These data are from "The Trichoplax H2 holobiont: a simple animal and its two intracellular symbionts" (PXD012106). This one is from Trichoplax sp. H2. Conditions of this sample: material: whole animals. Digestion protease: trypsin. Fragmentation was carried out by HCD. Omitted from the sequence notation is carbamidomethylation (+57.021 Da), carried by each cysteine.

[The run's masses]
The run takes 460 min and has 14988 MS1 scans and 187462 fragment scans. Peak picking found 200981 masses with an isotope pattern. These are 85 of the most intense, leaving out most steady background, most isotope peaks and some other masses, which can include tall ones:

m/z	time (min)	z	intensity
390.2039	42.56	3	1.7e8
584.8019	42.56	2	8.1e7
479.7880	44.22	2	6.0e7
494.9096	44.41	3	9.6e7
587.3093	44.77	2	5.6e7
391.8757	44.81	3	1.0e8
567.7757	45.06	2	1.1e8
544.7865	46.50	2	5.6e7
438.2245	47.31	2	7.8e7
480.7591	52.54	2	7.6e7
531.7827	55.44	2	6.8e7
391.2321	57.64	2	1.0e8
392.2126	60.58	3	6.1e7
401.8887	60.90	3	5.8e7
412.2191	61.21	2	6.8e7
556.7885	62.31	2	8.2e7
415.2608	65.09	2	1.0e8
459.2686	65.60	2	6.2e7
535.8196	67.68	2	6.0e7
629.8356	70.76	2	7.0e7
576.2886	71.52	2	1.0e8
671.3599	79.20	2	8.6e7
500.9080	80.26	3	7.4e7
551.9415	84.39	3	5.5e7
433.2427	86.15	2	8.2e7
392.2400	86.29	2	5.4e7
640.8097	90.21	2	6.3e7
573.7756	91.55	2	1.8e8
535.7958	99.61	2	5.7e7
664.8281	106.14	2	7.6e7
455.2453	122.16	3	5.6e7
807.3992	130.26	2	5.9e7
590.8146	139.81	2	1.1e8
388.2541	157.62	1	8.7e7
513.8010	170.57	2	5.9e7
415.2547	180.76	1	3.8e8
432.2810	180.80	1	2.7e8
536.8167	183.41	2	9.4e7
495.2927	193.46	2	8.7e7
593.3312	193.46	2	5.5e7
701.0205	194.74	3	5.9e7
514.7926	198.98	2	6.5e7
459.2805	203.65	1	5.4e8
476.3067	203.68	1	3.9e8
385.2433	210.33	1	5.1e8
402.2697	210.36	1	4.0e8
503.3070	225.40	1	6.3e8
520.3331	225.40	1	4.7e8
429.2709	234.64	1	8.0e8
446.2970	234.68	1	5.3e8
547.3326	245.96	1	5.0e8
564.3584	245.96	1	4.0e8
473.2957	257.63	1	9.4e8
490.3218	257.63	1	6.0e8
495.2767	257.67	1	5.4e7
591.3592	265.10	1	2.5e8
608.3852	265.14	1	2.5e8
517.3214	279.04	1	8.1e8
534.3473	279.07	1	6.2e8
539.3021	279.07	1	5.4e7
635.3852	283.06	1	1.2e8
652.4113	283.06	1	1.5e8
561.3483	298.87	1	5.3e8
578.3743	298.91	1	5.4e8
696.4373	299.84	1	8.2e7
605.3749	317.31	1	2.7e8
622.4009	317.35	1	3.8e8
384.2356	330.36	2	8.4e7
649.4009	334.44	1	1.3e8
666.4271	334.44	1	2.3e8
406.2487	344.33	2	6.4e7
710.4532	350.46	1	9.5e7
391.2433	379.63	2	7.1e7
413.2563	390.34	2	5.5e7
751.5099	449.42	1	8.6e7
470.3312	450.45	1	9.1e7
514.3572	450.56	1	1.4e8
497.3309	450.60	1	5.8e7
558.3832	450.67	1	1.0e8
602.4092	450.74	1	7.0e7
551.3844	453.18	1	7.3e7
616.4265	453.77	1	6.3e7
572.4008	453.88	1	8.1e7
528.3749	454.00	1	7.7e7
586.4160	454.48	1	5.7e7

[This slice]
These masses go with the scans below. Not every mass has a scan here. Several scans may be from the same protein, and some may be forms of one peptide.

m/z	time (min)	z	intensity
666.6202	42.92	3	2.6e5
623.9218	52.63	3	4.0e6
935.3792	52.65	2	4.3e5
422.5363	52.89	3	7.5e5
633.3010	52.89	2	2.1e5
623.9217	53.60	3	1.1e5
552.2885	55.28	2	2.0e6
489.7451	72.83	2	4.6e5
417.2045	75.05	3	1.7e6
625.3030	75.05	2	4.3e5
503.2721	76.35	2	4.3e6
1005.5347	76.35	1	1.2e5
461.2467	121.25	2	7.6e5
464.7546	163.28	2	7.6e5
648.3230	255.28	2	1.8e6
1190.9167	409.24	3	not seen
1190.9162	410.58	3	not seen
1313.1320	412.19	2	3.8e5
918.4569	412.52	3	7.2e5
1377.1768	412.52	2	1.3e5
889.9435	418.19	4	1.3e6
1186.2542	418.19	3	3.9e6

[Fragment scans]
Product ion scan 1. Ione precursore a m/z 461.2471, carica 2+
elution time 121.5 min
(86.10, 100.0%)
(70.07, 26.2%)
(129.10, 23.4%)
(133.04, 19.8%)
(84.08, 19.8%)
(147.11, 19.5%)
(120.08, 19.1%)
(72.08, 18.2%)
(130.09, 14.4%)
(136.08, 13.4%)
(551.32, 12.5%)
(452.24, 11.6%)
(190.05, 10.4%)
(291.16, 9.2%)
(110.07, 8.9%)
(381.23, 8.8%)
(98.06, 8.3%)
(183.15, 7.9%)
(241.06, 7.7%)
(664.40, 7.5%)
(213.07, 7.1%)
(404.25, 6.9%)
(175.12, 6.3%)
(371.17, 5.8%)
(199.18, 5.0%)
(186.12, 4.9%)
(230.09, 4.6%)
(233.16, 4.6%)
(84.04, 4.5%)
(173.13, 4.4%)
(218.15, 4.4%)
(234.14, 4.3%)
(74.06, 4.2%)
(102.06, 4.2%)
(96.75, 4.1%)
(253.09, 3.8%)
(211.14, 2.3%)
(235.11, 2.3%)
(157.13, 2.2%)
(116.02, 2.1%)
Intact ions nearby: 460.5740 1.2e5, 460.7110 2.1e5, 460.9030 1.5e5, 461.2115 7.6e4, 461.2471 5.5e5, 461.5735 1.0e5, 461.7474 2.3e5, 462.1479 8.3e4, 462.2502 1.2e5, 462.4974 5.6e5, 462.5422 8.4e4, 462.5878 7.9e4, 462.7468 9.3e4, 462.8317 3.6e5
Assigned peaks:
- 147.11: y1 +K
- 234.14: y2 +S
- 291.16: y3 +G
- 404.25: y4 +L
- 551.32: y5 +F
- 664.40: y6 +I
- 381.23: y7 2+ +P
- 371.17: b3 +CPI
- 129.10: y1-H2O
- 130.09: y1-NH3
- 133.04: a1
- 230.09: a2
- 452.24: prec-H2O 2+
- 183.15: internal PI-CO
- 211.14: internal PI
- 70.07: immonium P
- 84.08: immonium K-NH3
- 86.10: immonium L/I
- 120.08: immonium F
Best hit: CPIFLGSK, probability 99%
Source protein: Fructose-1,6-bisphosphatase isozyme 2 (TRIADDRAFT_37385, B3RSK4, Trichoplax adhaerens)

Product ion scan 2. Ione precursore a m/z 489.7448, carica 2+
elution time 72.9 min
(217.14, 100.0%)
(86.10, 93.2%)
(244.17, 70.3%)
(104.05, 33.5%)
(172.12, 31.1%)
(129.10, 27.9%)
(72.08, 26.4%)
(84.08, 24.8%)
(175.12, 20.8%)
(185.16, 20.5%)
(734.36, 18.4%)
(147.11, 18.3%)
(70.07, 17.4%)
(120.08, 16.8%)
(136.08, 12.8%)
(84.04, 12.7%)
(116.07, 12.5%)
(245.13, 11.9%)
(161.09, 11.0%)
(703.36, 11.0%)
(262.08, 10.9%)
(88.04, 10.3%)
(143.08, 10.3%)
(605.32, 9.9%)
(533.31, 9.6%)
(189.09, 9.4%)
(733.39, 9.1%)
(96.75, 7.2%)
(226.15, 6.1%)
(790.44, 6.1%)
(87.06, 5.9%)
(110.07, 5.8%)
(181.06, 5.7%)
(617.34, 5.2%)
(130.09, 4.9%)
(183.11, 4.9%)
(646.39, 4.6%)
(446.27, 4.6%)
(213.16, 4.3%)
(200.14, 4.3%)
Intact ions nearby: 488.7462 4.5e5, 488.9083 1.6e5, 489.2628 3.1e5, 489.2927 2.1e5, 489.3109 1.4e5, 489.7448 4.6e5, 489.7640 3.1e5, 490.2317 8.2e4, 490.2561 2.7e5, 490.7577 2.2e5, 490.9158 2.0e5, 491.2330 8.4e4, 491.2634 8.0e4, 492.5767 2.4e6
Assigned peaks:
- 147.11: y1 +K
- 605.32: y5
- 734.36: y6 +E
- 245.13: b2 +MI
- 129.10: y1-H2O
- 130.09: y1-NH3
- 217.14: a2
- 72.08: immonium V
- 84.04: immonium E-H2O
- 84.08: immonium K-NH3
- 86.10: immonium L/I
- 104.05: immonium M
Best hit: MIEVETEK, probability 50% / anything else, probability 50%
Source protein: Fructose-1,6-bisphosphatase isozyme 2 (TRIADDRAFT_37385, B3RSK4, Trichoplax adhaerens), if the peptide is right
Probable co-eluting peptide: STGSLSTLGR [z=2] - y1 175.12, b2 189.09, y4 446.27, y5 533.31, y6 646.39, y8 790.44

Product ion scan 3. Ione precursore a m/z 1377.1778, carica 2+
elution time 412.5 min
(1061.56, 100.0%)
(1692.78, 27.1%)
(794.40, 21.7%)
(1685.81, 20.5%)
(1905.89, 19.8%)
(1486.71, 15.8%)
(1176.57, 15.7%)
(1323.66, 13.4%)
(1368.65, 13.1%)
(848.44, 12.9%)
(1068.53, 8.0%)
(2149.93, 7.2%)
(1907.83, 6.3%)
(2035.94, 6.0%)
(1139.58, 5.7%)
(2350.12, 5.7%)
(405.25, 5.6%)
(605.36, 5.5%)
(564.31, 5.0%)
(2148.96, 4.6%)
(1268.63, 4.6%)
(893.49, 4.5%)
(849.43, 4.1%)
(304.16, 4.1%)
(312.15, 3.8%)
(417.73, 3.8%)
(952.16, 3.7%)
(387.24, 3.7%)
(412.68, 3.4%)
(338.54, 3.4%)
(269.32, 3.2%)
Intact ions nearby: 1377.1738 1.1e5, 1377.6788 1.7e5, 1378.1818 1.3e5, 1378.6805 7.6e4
Assigned peaks:
- 304.16: y2 +ER
- 564.31: y4 +FL
- 794.40: y6 +TE
- 1061.56: y9 +PAV
- 1176.57: y10 +D
- 1323.66: y11 +F
- 1486.71: y12 +Y
- 1685.81: y14 +AQ
- 1905.89: y16 +GY
- 2148.96: y18 +NE
- 405.25: b3 +KIY
- 605.36: b5 +SL
- 848.44: b7 +NE
- 1068.53: b9 +GY
- 1139.58: b10 +A
- 1692.78: b14
- 387.24: b3-H2O
- 1368.65: prec-NH3 2+
Best hit: KIYSLNEGYAQYFDPAVTEFLER, probability 99%
Source protein: Fructose-1,6-bisphosphatase isozyme 2 (TRIADDRAFT_37385, B3RSK4, Trichoplax adhaerens)

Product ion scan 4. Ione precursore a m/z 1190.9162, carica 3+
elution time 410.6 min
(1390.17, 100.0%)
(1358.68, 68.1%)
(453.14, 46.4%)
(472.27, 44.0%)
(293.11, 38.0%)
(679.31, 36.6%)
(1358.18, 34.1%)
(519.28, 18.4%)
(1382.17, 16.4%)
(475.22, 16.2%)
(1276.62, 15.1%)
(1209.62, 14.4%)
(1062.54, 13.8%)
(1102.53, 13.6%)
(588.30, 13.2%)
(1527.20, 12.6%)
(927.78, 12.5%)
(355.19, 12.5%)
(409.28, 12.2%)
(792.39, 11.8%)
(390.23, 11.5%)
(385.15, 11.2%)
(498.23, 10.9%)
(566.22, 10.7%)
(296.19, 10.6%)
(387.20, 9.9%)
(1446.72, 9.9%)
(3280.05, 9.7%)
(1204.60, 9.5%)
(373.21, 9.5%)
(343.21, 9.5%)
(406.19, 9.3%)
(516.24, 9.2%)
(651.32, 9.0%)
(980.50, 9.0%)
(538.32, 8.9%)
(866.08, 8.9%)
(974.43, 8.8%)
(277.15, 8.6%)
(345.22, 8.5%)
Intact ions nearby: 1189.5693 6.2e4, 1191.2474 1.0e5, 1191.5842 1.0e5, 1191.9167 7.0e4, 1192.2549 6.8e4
Assigned peaks:
- 373.21: y3 +EPK
- 472.27: y4 +V
- 1390.17: y26 2+
- 1446.72: y27 2+ +I
- 390.23: b3 +LLY
- 519.28: b4 +E
- 679.31: b5 +C
- 792.39: b6 +I
- 355.19: y3-H2O
- 406.19: internal LYE
- 453.14: internal YEC
- 566.22: internal LYEC
Best hit: LLYECIPM[+15.9949]AYVMEQAGGLATTGEKDILDVEPK, probability 30% / LLYECIPMAYVM[+15.9949]EQAGGLATTGEKDILDVEPK, probability 30% / anything else, probability 40%
Source protein: Fructose-1,6-bisphosphatase isozyme 2 (TRIADDRAFT_37385, B3RSK4, Trichoplax adhaerens), if the peptide is right

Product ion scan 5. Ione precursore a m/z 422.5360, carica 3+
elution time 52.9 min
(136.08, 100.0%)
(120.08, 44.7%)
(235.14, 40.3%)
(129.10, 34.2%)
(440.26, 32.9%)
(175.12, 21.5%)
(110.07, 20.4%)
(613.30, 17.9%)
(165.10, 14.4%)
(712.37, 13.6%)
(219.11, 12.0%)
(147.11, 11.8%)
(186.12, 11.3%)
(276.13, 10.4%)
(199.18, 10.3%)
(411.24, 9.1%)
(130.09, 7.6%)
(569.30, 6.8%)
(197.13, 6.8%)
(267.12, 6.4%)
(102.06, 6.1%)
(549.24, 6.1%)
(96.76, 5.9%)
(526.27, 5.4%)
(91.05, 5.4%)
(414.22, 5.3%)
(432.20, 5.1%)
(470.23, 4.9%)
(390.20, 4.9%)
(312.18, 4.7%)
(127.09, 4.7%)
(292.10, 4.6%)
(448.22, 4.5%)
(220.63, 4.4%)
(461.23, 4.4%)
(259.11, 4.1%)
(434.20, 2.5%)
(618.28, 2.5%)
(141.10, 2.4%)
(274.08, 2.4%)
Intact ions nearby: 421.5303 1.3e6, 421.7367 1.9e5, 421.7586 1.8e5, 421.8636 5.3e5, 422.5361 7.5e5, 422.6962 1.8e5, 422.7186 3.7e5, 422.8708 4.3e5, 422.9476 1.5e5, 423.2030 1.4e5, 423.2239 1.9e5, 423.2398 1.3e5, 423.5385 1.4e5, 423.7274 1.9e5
Assigned peaks:
- 175.12: y1 +R
- 312.18: y2 +H
- 411.24: y3 +V
- 526.27: y4 +D
- 613.30: y5 +S
- 712.37: y6 +V
- 235.14: a2
- 274.08: internal GSM[+15.9949]-H2O
- 292.10: internal GSM[+15.9949]
- 110.07: immonium H
- 136.08: immonium Y
Best hit: YVGSM[+15.9949]VSDVHR, probability 99%
Source protein: Fructose-1,6-bisphosphatase isozyme 2 (TRIADDRAFT_37385, B3RSK4, Trichoplax adhaerens)

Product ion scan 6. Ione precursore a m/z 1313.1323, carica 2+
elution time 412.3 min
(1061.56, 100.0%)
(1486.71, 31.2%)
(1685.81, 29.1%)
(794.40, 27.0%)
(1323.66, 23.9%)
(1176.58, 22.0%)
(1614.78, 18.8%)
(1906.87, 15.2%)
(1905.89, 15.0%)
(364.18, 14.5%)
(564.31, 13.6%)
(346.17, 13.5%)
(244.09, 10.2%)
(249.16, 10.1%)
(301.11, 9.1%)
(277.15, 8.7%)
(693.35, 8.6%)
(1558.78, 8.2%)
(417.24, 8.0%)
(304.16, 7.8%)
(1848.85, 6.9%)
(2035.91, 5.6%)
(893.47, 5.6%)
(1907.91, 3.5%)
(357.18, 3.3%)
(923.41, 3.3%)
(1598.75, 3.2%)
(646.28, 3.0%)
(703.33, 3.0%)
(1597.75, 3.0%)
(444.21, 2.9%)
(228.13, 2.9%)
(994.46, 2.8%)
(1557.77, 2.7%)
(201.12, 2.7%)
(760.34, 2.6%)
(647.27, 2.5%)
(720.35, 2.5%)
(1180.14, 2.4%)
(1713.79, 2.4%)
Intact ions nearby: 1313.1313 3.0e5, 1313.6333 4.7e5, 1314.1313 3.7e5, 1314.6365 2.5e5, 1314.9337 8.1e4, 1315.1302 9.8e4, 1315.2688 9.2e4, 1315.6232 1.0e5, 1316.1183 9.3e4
Against scan 3, the neutral mass is about 128.09 Da lighter. Shared peaks include scan 3's y4, y6, y9, y10, y11, y12, y14 and y16. Moved by the same mass: scan 3's b3 to 277.15 (b2 here), b7 to 720.35 (b6 here).
Assigned peaks:
- 304.16: y2 +ER
- 417.24: y3 +L
- 564.31: y4 +F
- 693.35: y5 +E
- 794.40: y6 +T
- 893.47: y7 +V
- 1061.56: y9 +PA
- 1176.58: y10 +D
- 1323.66: y11 +F
- 1486.71: y12 +Y
- 1614.78: y13 +Q
- 1685.81: y14 +A
- 1905.89: y16 +GY
- 277.15: b2 +IY
- 364.18: b3 +S
- 720.35: b6 +LNE
- 1597.75: y13-NH3
- 346.17: b3-H2O
- 703.33: b6-NH3
- 760.34: b7-NH3
- 923.41: b8-NH3
- 249.16: a2
- 201.12: internal SL
- 228.13: internal LN
- 244.09: internal NE
- 301.11: internal NEG
- 357.18: internal LNE
- 444.21: internal SLNE
- 1598.75: y13-NH3 13C
Best hit: IYSLNEGYAQYFDPAVTEFLER, probability 99%
Source protein: Fructose-1,6-bisphosphatase isozyme 2 (TRIADDRAFT_37385, B3RSK4, Trichoplax adhaerens)

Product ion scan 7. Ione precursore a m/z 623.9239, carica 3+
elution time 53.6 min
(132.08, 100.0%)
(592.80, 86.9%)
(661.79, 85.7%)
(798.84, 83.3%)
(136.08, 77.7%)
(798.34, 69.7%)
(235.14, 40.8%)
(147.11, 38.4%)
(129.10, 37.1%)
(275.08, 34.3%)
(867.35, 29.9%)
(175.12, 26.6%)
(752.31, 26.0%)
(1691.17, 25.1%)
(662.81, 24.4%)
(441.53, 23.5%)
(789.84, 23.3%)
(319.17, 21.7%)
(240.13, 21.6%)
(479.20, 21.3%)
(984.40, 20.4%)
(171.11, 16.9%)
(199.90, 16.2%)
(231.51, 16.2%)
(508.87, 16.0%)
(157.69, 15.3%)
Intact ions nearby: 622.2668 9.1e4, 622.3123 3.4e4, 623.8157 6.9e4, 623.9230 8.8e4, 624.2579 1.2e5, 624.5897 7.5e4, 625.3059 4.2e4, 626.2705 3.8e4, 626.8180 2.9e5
Assigned peaks:
- 175.12: y1 +R
- 319.17: y3 +SG
- 479.20: y4 +C
- 752.31: y6 +CL
- 867.35: y7 +D
- 661.79: y11 2+
- 798.34: y14 2+ +DGT
- 275.08: b2 +NC
- 789.84: y14-NH3 2+
- 798.84: y14 2+ 13C
Best hit: NCDGTPTEKDCLCSGR, probability 90%
Source protein: Fructose-1,6-bisphosphatase isozyme 2 (TRIADDRAFT_37385, B3RSK4, Trichoplax adhaerens)

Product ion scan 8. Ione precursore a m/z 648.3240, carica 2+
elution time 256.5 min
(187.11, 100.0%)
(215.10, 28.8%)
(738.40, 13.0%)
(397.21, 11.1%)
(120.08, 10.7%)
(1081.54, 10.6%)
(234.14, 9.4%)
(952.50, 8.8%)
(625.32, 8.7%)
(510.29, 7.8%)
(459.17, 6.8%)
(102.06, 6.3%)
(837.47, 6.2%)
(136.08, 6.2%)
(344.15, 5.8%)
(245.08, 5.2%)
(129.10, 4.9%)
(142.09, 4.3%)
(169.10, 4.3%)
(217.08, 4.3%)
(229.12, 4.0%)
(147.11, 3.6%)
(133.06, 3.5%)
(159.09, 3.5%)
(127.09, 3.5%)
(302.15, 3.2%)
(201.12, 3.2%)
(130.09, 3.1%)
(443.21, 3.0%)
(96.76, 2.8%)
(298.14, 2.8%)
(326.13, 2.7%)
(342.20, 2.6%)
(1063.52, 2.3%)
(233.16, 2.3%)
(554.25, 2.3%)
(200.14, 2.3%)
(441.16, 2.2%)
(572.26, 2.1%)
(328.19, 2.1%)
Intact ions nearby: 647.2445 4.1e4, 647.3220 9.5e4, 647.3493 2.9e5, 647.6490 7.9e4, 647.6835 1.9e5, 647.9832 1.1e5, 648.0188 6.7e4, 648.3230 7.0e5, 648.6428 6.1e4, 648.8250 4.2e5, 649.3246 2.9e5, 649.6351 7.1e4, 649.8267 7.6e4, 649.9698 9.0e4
Assigned peaks:
- 147.11: y1 +K
- 234.14: y2 +S
- 397.21: y3 +Y
- 510.29: y4 +L
- 625.32: y5 +D
- 738.40: y6 +I
- 837.47: y7 +V
- 952.50: y8 +D
- 1081.54: y9 +E
- 215.10: b2 +DV
- 344.15: b3 +E
- 459.17: b4 +D
- 129.10: y1-H2O
- 130.09: y1-NH3
- 1063.52: y9-H2O
- 326.13: b3-H2O
- 441.16: b4-H2O
- 187.11: a2
- 201.12: internal VE-CO
- 217.08: internal ED-CO
- 229.12: internal VE
- 245.08: internal ED
- 328.19: internal DVI
- 342.20: internal IDL
- 443.21: internal VEDV
- 102.06: immonium E
- 136.08: immonium Y
Best hit: DVEDVIDLYSK, probability 99%
Source protein: Fructose-1,6-bisphosphatase isozyme 2 (TRIADDRAFT_37385, B3RSK4, Trichoplax adhaerens)

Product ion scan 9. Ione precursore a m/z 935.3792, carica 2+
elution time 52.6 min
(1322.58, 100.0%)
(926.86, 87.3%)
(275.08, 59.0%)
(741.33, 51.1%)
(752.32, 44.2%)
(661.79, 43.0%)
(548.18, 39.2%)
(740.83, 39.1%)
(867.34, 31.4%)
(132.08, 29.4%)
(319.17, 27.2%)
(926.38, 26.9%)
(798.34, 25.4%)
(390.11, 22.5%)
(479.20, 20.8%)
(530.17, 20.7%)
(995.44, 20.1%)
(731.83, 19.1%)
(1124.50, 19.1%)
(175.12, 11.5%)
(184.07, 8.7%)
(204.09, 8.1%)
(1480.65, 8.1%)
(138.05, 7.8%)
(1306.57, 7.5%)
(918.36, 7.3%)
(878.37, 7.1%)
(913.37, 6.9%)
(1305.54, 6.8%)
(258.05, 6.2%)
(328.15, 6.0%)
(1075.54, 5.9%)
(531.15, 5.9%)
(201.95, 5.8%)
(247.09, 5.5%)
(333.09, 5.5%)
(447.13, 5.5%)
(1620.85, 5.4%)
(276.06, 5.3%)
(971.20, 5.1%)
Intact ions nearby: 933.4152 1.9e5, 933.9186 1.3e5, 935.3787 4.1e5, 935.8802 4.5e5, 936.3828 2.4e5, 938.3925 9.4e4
The same neutral mass as scan 7, at another charge. The peaks in common include scan 7's b2, y1, y3, y4, y6, y7, y11 2+ and y14 2+.
Assigned peaks:
- 175.12: y1 +R
- 319.17: y3 +SG
- 479.20: y4 +C
- 752.32: y6 +CL
- 867.34: y7 +D
- 995.44: y8 +K
- 1322.58: y11 +PTE
- 661.79: y11 2+
- 1480.65: y13 +GT
- 740.83: y13 2+
- 798.34: y14 2+ +D
- 275.08: b2 +NC
- 390.11: b3 +D
- 447.13: b4 +G
- 548.18: b5 +T
- 731.83: y13-H2O 2+
- 258.05: b2-NH3
- 530.17: b5-H2O
- 531.15: b5-NH3
- 247.09: a2
- 926.38: prec-H2O 2+
- 926.86: prec-NH3 2+
- 276.06: internal CD
- 328.15: internal PTE
- 333.09: internal CDG
- 741.33: y13 2+ 13C
Best hit: NCDGTPTEKDCLCSGR, probability 99%
Source protein: Fructose-1,6-bisphosphatase isozyme 2 (TRIADDRAFT_37385, B3RSK4, Trichoplax adhaerens)

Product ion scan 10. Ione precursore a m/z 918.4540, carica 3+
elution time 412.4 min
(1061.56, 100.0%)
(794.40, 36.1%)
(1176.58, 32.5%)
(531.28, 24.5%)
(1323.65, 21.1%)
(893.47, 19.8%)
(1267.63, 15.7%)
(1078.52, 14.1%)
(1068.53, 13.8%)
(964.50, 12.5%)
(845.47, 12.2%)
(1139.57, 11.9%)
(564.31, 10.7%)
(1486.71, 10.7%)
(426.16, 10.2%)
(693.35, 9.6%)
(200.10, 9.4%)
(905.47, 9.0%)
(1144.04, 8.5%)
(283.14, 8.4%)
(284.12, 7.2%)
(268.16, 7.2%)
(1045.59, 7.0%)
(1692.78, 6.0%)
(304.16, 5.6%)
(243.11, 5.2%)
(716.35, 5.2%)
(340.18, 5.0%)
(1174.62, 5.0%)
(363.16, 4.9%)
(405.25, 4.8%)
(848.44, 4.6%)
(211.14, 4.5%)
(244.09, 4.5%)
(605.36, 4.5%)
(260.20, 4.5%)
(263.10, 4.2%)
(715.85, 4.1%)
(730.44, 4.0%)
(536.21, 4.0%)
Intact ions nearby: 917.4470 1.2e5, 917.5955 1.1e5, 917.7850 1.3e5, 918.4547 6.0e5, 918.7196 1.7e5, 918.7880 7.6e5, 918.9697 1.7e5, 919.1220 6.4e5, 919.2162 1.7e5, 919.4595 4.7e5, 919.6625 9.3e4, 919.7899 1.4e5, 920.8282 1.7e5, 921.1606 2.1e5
Same neutral mass as scan 3, at another charge and at about the same time. Shared peaks include that scan's b14, y2, y4, y6, y9, y10, y11 and y12.
Assigned peaks:
- 304.16: y2 +ER
- 564.31: y4 +FL
- 693.35: y5 +E
- 794.40: y6 +T
- 893.47: y7 +V
- 964.50: y8 +A
- 1061.56: y9 +P
- 531.28: y9 2+
- 1176.58: y10 +D
- 1323.65: y11 +F
- 1486.71: y12 +Y
- 405.25: b3 +KIY
- 605.36: b5 +SL
- 848.44: b7 +NE
- 905.47: b8 +G
- 1068.53: b9 +Y
- 1139.57: b10 +A
- 1267.63: b11 +Q
- 715.85: b12 2+ +Y
- 1692.78: b14 +FD
- 200.10: internal AQ
- 244.09: internal NE
- 263.10: internal FD
- 268.16: internal PAV
- 284.12: internal DPA
- 363.16: internal YAQ
- 426.16: internal YFD
- 716.35: b12 2+ 13C
Best hit: KIYSLNEGYAQYFDPAVTEFLER, probability 99%
Source protein: Fructose-1,6-bisphosphatase isozyme 2 (TRIADDRAFT_37385, B3RSK4, Trichoplax adhaerens)

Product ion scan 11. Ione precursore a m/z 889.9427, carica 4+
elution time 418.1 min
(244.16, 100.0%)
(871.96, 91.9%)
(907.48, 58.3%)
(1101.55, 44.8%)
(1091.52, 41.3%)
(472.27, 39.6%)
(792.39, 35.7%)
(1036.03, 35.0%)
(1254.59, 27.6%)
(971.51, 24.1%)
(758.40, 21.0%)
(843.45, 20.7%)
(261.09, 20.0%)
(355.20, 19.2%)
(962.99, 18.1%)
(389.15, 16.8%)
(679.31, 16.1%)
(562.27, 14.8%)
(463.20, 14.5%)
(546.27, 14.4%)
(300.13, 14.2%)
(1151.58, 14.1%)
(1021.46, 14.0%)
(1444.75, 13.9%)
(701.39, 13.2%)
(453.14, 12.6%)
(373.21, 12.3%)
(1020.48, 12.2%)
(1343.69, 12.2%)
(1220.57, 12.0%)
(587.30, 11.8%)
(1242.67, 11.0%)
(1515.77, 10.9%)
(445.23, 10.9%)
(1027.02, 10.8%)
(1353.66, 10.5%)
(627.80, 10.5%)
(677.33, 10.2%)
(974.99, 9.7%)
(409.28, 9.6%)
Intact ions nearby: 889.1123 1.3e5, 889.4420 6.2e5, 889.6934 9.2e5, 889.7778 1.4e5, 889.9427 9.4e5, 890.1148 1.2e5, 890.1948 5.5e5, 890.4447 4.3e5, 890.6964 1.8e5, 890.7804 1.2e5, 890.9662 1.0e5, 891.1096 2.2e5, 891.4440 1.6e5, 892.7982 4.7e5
Assigned peaks:
- 244.16: y2 +PK
- 373.21: y3 +E
- 472.27: y4 +V
- 587.30: y5 +D
- 1343.69: y12
- 1444.75: y13 +T
- 758.40: y14 2+ +A
- 843.45: y16 2+ +GL
- 871.96: y17 2+ +G
- 907.48: y18 2+ +A
- 971.51: y19 2+ +Q
- 1036.03: y20 2+ +E
- 1101.55: y21 2+ +M
- 679.31: b5
- 792.39: b6 +I
- 1020.48: b8 +PM
- 1091.52: b9 +A
- 1254.59: b10 +Y
- 1353.66: b11 +V
- 355.20: y3-H2O
- 962.99: y19-NH3 2+
- 1027.02: y20-H2O 2+
- 261.09: internal ME
- 300.13: internal PMA
- 389.15: internal MEQ
- 453.14: internal YEC
- 463.20: internal PMAY
- 562.27: internal PMAYV
Best hit: LLYECIPMAYVMEQAGGLATTGEKDILDVEPK selected as M+2, probability 99%
Source protein: Fructose-1,6-bisphosphatase isozyme 2 (TRIADDRAFT_37385, B3RSK4, Trichoplax adhaerens)

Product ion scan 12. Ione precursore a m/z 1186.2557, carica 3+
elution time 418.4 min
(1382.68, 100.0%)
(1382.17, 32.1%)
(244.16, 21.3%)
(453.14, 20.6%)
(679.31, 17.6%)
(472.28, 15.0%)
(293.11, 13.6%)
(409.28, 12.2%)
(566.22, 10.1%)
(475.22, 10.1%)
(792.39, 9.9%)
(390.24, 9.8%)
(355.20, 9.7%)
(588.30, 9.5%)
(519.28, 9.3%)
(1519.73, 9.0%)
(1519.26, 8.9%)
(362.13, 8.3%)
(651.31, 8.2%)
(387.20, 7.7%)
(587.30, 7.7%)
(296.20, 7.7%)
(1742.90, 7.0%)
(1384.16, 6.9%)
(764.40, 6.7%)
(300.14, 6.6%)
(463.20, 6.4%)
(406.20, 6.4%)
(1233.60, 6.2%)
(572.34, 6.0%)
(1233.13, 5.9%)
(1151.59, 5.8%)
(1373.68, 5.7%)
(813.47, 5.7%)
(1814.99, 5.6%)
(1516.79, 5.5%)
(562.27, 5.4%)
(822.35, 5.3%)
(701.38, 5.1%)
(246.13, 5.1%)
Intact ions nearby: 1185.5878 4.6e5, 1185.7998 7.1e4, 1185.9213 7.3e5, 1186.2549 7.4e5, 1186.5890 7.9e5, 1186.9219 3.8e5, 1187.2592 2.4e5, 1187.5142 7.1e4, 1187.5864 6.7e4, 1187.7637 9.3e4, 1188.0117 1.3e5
Assigned peaks:
- 244.16: y2 +PK
- 472.28: y4 +VE
- 587.30: y5 +D
- 813.47: y7 +IL
- 1742.90: y17
- 1382.17: y26 2+
- 390.24: b3 +LLY
- 519.28: b4 +E
- 679.31: b5 +C
- 792.39: b6 +I
- 355.20: y3-H2O
- 1373.68: y26-NH3 2+
- 651.31: a5
- 764.40: a6
- 300.14: internal PMA
- 406.20: internal LYE
- 453.14: internal YEC
- 463.20: internal PMAY
- 562.27: internal PMAYV
- 566.22: internal LYEC
- 588.30: y5 13C
- 1382.68: y26 2+ 13C
Best hit: LLYECIPMAYVMEQAGGLATTGEKDILDVEPK selected as M+2, probability 85% / anything else, probability 15%
Source protein: Fructose-1,6-bisphosphatase isozyme 2 (TRIADDRAFT_37385, B3RSK4, Trichoplax adhaerens)

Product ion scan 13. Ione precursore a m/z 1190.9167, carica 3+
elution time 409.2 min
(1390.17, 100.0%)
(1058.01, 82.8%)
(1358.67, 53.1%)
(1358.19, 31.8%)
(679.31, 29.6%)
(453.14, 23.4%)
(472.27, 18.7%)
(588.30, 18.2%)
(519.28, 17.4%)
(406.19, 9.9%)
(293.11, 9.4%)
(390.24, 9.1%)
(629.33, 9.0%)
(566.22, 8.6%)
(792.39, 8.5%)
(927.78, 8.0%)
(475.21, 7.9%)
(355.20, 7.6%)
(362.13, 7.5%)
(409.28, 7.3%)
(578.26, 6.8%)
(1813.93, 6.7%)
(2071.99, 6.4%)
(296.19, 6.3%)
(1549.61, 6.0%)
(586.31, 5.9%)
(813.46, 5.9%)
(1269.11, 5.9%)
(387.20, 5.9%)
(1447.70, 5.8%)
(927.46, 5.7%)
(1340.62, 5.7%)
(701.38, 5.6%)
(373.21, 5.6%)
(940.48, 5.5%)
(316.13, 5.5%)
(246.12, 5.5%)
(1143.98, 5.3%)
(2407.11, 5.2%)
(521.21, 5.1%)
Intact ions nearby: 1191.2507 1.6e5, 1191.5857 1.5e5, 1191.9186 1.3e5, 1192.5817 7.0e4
Assigned peaks:
- 373.21: y3 +EPK
- 472.27: y4 +V
- 813.46: y7 +ILD
- 1813.93: y18
- 1390.17: y26 2+
- 390.24: b3 +LLY
- 519.28: b4 +E
- 679.31: b5 +C
- 792.39: b6 +I
- 355.20: y3-H2O
- 316.13: internal PM[+15.9949]A
- 406.19: internal LYE
- 453.14: internal YEC
- 566.22: internal LYEC
- 578.26: internal PM[+15.9949]AYV
Best hit: LLYECIPM[+15.9949]AYVMEQAGGLATTGEKDILDVEPK, probability 45% / LLYECIPMAYVM[+15.9949]EQAGGLATTGEKDILDVEPK, probability 45%
Source protein: Fructose-1,6-bisphosphatase isozyme 2 (TRIADDRAFT_37385, B3RSK4, Trichoplax adhaerens)

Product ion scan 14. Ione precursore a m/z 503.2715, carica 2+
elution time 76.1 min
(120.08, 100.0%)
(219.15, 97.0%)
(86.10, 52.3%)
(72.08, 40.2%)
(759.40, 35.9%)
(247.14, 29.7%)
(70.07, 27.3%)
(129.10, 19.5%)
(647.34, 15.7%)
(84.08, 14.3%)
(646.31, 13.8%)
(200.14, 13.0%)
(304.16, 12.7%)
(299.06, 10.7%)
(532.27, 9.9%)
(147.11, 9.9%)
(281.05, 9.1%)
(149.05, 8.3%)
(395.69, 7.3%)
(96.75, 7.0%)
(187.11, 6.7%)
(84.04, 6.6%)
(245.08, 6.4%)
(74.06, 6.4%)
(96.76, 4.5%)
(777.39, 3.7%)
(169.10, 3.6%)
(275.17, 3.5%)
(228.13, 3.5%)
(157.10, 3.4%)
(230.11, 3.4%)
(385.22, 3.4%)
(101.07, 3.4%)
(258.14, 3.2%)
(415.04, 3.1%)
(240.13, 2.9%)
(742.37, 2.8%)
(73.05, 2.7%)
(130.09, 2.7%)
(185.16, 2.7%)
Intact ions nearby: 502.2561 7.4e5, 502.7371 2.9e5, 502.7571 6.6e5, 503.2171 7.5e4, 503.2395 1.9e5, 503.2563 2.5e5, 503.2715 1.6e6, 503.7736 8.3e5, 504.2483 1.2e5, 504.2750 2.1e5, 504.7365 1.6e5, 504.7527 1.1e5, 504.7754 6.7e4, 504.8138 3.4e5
Assigned peaks:
- 147.11: y1 +K
- 275.17: y2 +Q
- 532.27: y4 +EQ
- 646.31: y5 +N
- 759.40: y6 +L
- 247.14: b2 +FV
- 129.10: y1-H2O
- 130.09: y1-NH3
- 258.14: y2-NH3
- 385.22: y3-H2O
- 742.37: y6-NH3
- 219.15: a2
- 200.14: internal LN-CO
- 228.13: internal LN
- 72.08: immonium V
- 84.04: immonium E-H2O
- 84.08: immonium K-NH3
- 86.10: immonium L/I
- 101.07: immonium Q
- 120.08: immonium F
Best hit: FVLNEQQK, probability 99%
Source protein: Fructose-1,6-bisphosphatase isozyme 2 (TRIADDRAFT_37385, B3RSK4, Trichoplax adhaerens)

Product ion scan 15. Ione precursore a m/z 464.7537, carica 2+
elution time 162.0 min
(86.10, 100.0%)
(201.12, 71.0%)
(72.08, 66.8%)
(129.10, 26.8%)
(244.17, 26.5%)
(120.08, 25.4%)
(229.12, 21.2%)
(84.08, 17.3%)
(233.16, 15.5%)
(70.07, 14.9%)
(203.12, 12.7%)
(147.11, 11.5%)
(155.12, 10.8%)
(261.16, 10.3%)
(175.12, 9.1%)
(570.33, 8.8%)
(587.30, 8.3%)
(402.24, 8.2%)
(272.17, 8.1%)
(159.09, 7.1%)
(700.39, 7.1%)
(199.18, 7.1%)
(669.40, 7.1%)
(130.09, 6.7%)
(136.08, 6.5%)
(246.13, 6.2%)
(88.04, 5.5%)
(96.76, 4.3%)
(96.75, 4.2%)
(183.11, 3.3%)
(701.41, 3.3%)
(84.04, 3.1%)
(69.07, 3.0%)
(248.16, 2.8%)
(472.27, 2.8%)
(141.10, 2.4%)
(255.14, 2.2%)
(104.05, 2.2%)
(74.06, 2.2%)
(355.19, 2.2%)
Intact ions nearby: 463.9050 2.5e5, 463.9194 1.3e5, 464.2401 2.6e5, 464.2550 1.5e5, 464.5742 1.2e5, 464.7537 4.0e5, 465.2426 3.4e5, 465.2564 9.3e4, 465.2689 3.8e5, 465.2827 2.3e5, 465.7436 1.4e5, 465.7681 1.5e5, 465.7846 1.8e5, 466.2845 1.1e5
Assigned peaks:
- 147.11: y1 +K
- 244.17: y2 +P
- 472.27: y4 +VE
- 587.30: y5 +D
- 700.39: y6 +L
- 229.12: b2 +DI
- 129.10: y1-H2O
- 130.09: y1-NH3
- 355.19: y3-H2O
- 88.04: a1
- 201.12: a2
- 70.07: immonium P
- 72.08: immonium V
- 84.04: immonium E-H2O
- 84.08: immonium K-NH3
- 86.10: immonium L/I
Best hit: DILDVEPK, probability 99%
Source protein: Fructose-1,6-bisphosphatase isozyme 2 (TRIADDRAFT_37385, B3RSK4, Trichoplax adhaerens)

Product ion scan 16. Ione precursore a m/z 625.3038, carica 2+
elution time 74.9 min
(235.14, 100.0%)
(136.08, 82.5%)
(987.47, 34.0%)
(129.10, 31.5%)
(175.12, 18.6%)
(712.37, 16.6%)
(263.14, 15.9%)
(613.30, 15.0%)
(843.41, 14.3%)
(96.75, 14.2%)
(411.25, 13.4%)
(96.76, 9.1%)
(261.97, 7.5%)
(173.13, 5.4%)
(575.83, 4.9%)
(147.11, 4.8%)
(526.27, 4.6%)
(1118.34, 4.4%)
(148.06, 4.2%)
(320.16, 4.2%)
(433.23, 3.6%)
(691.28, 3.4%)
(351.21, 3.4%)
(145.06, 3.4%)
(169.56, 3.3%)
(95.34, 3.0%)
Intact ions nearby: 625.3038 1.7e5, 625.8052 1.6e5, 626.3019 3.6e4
Relative to scan 5, the neutral mass is about 15.99 Da lighter. The peaks in common include that scan's y1, y3, y4, y5 and y6.
Assigned peaks:
- 175.12: y1 +R
- 411.25: y3 +VH
- 526.27: y4 +D
- 613.30: y5 +S
- 712.37: y6 +V
- 843.41: y7 +M
- 987.47: y9 +GS
- 263.14: b2 +YV
- 320.16: b3 +G
- 235.14: a2
- 145.06: internal GS
- 136.08: immonium Y
Best hit: YVGSMVSDVHR, probability 99%
Source protein: Fructose-1,6-bisphosphatase isozyme 2 (TRIADDRAFT_37385, B3RSK4, Trichoplax adhaerens)

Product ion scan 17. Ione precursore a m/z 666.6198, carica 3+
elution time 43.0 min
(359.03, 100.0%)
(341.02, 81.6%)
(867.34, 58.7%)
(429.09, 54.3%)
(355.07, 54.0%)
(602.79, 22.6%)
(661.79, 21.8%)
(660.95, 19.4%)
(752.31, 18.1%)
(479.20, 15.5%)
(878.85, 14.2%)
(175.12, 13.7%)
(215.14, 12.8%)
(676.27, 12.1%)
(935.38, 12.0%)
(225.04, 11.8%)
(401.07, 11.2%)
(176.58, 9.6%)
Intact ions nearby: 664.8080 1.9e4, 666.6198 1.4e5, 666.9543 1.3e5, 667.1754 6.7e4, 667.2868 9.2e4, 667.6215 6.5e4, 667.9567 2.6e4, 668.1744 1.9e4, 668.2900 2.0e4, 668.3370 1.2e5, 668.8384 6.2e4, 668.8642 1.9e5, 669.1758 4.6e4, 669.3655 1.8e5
Against scan 7, this peptide measures about 128.09 Da heavier. Shared peaks include scan 7's y1, y4, y6, y7 and y11 2+.
Assigned peaks:
- 175.12: y1 +R
- 479.20: y4 +CSG
- 752.31: y6 +CL
- 867.34: y7 +D
- 661.79: y11 2+
- 935.38: y16 2+
- 676.27: b6
- 660.95: prec-NH3 3+
Best hit: KNCDGTPTEKDCLCSGR, probability 90%
Source protein: Fructose-1,6-bisphosphatase isozyme 2 (TRIADDRAFT_37385, B3RSK4, Trichoplax adhaerens)

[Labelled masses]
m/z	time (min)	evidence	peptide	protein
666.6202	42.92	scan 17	KNCDGTPTEKDCLCSGR	Fructose-1,6-bisphosphatase isozyme 2 (B3RSK4)
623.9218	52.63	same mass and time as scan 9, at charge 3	NCDGTPTEKDCLCSGR	Fructose-1,6-bisphosphatase isozyme 2 (B3RSK4)
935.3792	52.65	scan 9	NCDGTPTEKDCLCSGR	Fructose-1,6-bisphosphatase isozyme 2 (B3RSK4)
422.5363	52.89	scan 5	YVGSM[+15.9949]VSDVHR	Fructose-1,6-bisphosphatase isozyme 2 (B3RSK4)
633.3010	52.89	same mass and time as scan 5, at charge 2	YVGSM[+15.9949]VSDVHR	Fructose-1,6-bisphosphatase isozyme 2 (B3RSK4)
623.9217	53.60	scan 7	NCDGTPTEKDCLCSGR	Fructose-1,6-bisphosphatase isozyme 2 (B3RSK4)
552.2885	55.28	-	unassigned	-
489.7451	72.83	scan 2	MIEVETEK (uncertain)	Fructose-1,6-bisphosphatase isozyme 2 (B3RSK4), if the peptide is right
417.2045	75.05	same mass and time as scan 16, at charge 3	YVGSMVSDVHR	Fructose-1,6-bisphosphatase isozyme 2 (B3RSK4)
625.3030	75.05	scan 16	YVGSMVSDVHR	Fructose-1,6-bisphosphatase isozyme 2 (B3RSK4)
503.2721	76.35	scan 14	FVLNEQQK	Fructose-1,6-bisphosphatase isozyme 2 (B3RSK4)
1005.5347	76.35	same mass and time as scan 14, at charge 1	FVLNEQQK	Fructose-1,6-bisphosphatase isozyme 2 (B3RSK4)
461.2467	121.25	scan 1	CPIFLGSK	Fructose-1,6-bisphosphatase isozyme 2 (B3RSK4)
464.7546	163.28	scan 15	DILDVEPK	Fructose-1,6-bisphosphatase isozyme 2 (B3RSK4)
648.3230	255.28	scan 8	DVEDVIDLYSK	Fructose-1,6-bisphosphatase isozyme 2 (B3RSK4)
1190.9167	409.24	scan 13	LLYECIPM[+15.9949]AYVMEQAGGLATTGEKDILDVEPK (site uncertain)	Fructose-1,6-bisphosphatase isozyme 2 (B3RSK4)
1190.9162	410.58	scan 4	LLYECIPM[+15.9949]AYVMEQAGGLATTGEKDILDVEPK (only a guess)	Fructose-1,6-bisphosphatase isozyme 2 (B3RSK4), if the peptide is right
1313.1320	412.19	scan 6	IYSLNEGYAQYFDPAVTEFLER	Fructose-1,6-bisphosphatase isozyme 2 (B3RSK4)
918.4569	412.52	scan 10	KIYSLNEGYAQYFDPAVTEFLER	Fructose-1,6-bisphosphatase isozyme 2 (B3RSK4)
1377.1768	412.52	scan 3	KIYSLNEGYAQYFDPAVTEFLER	Fructose-1,6-bisphosphatase isozyme 2 (B3RSK4)
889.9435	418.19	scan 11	LLYECIPMAYVMEQAGGLATTGEKDILDVEPK selected as M+2	Fructose-1,6-bisphosphatase isozyme 2 (B3RSK4)
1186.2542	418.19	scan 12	LLYECIPMAYVMEQAGGLATTGEKDILDVEPK selected as M+2	Fructose-1,6-bisphosphatase isozyme 2 (B3RSK4)

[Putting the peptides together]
- Scans 1, 3, 5, 6, 7, 8, 9, 10, 11, 12, 13, 14, 15, 16 and 17: 10 peptides of Fructose-1,6-bisphosphatase isozyme 2 (TRIADDRAFT_37385, B3RSK4, Trichoplax adhaerens). These scans cover residues 19-26, 145-161, 212-234, 249-259, 282-313, 319-326 and 328-338 of its 342 residues. Scans 2 and 4 may belong here too.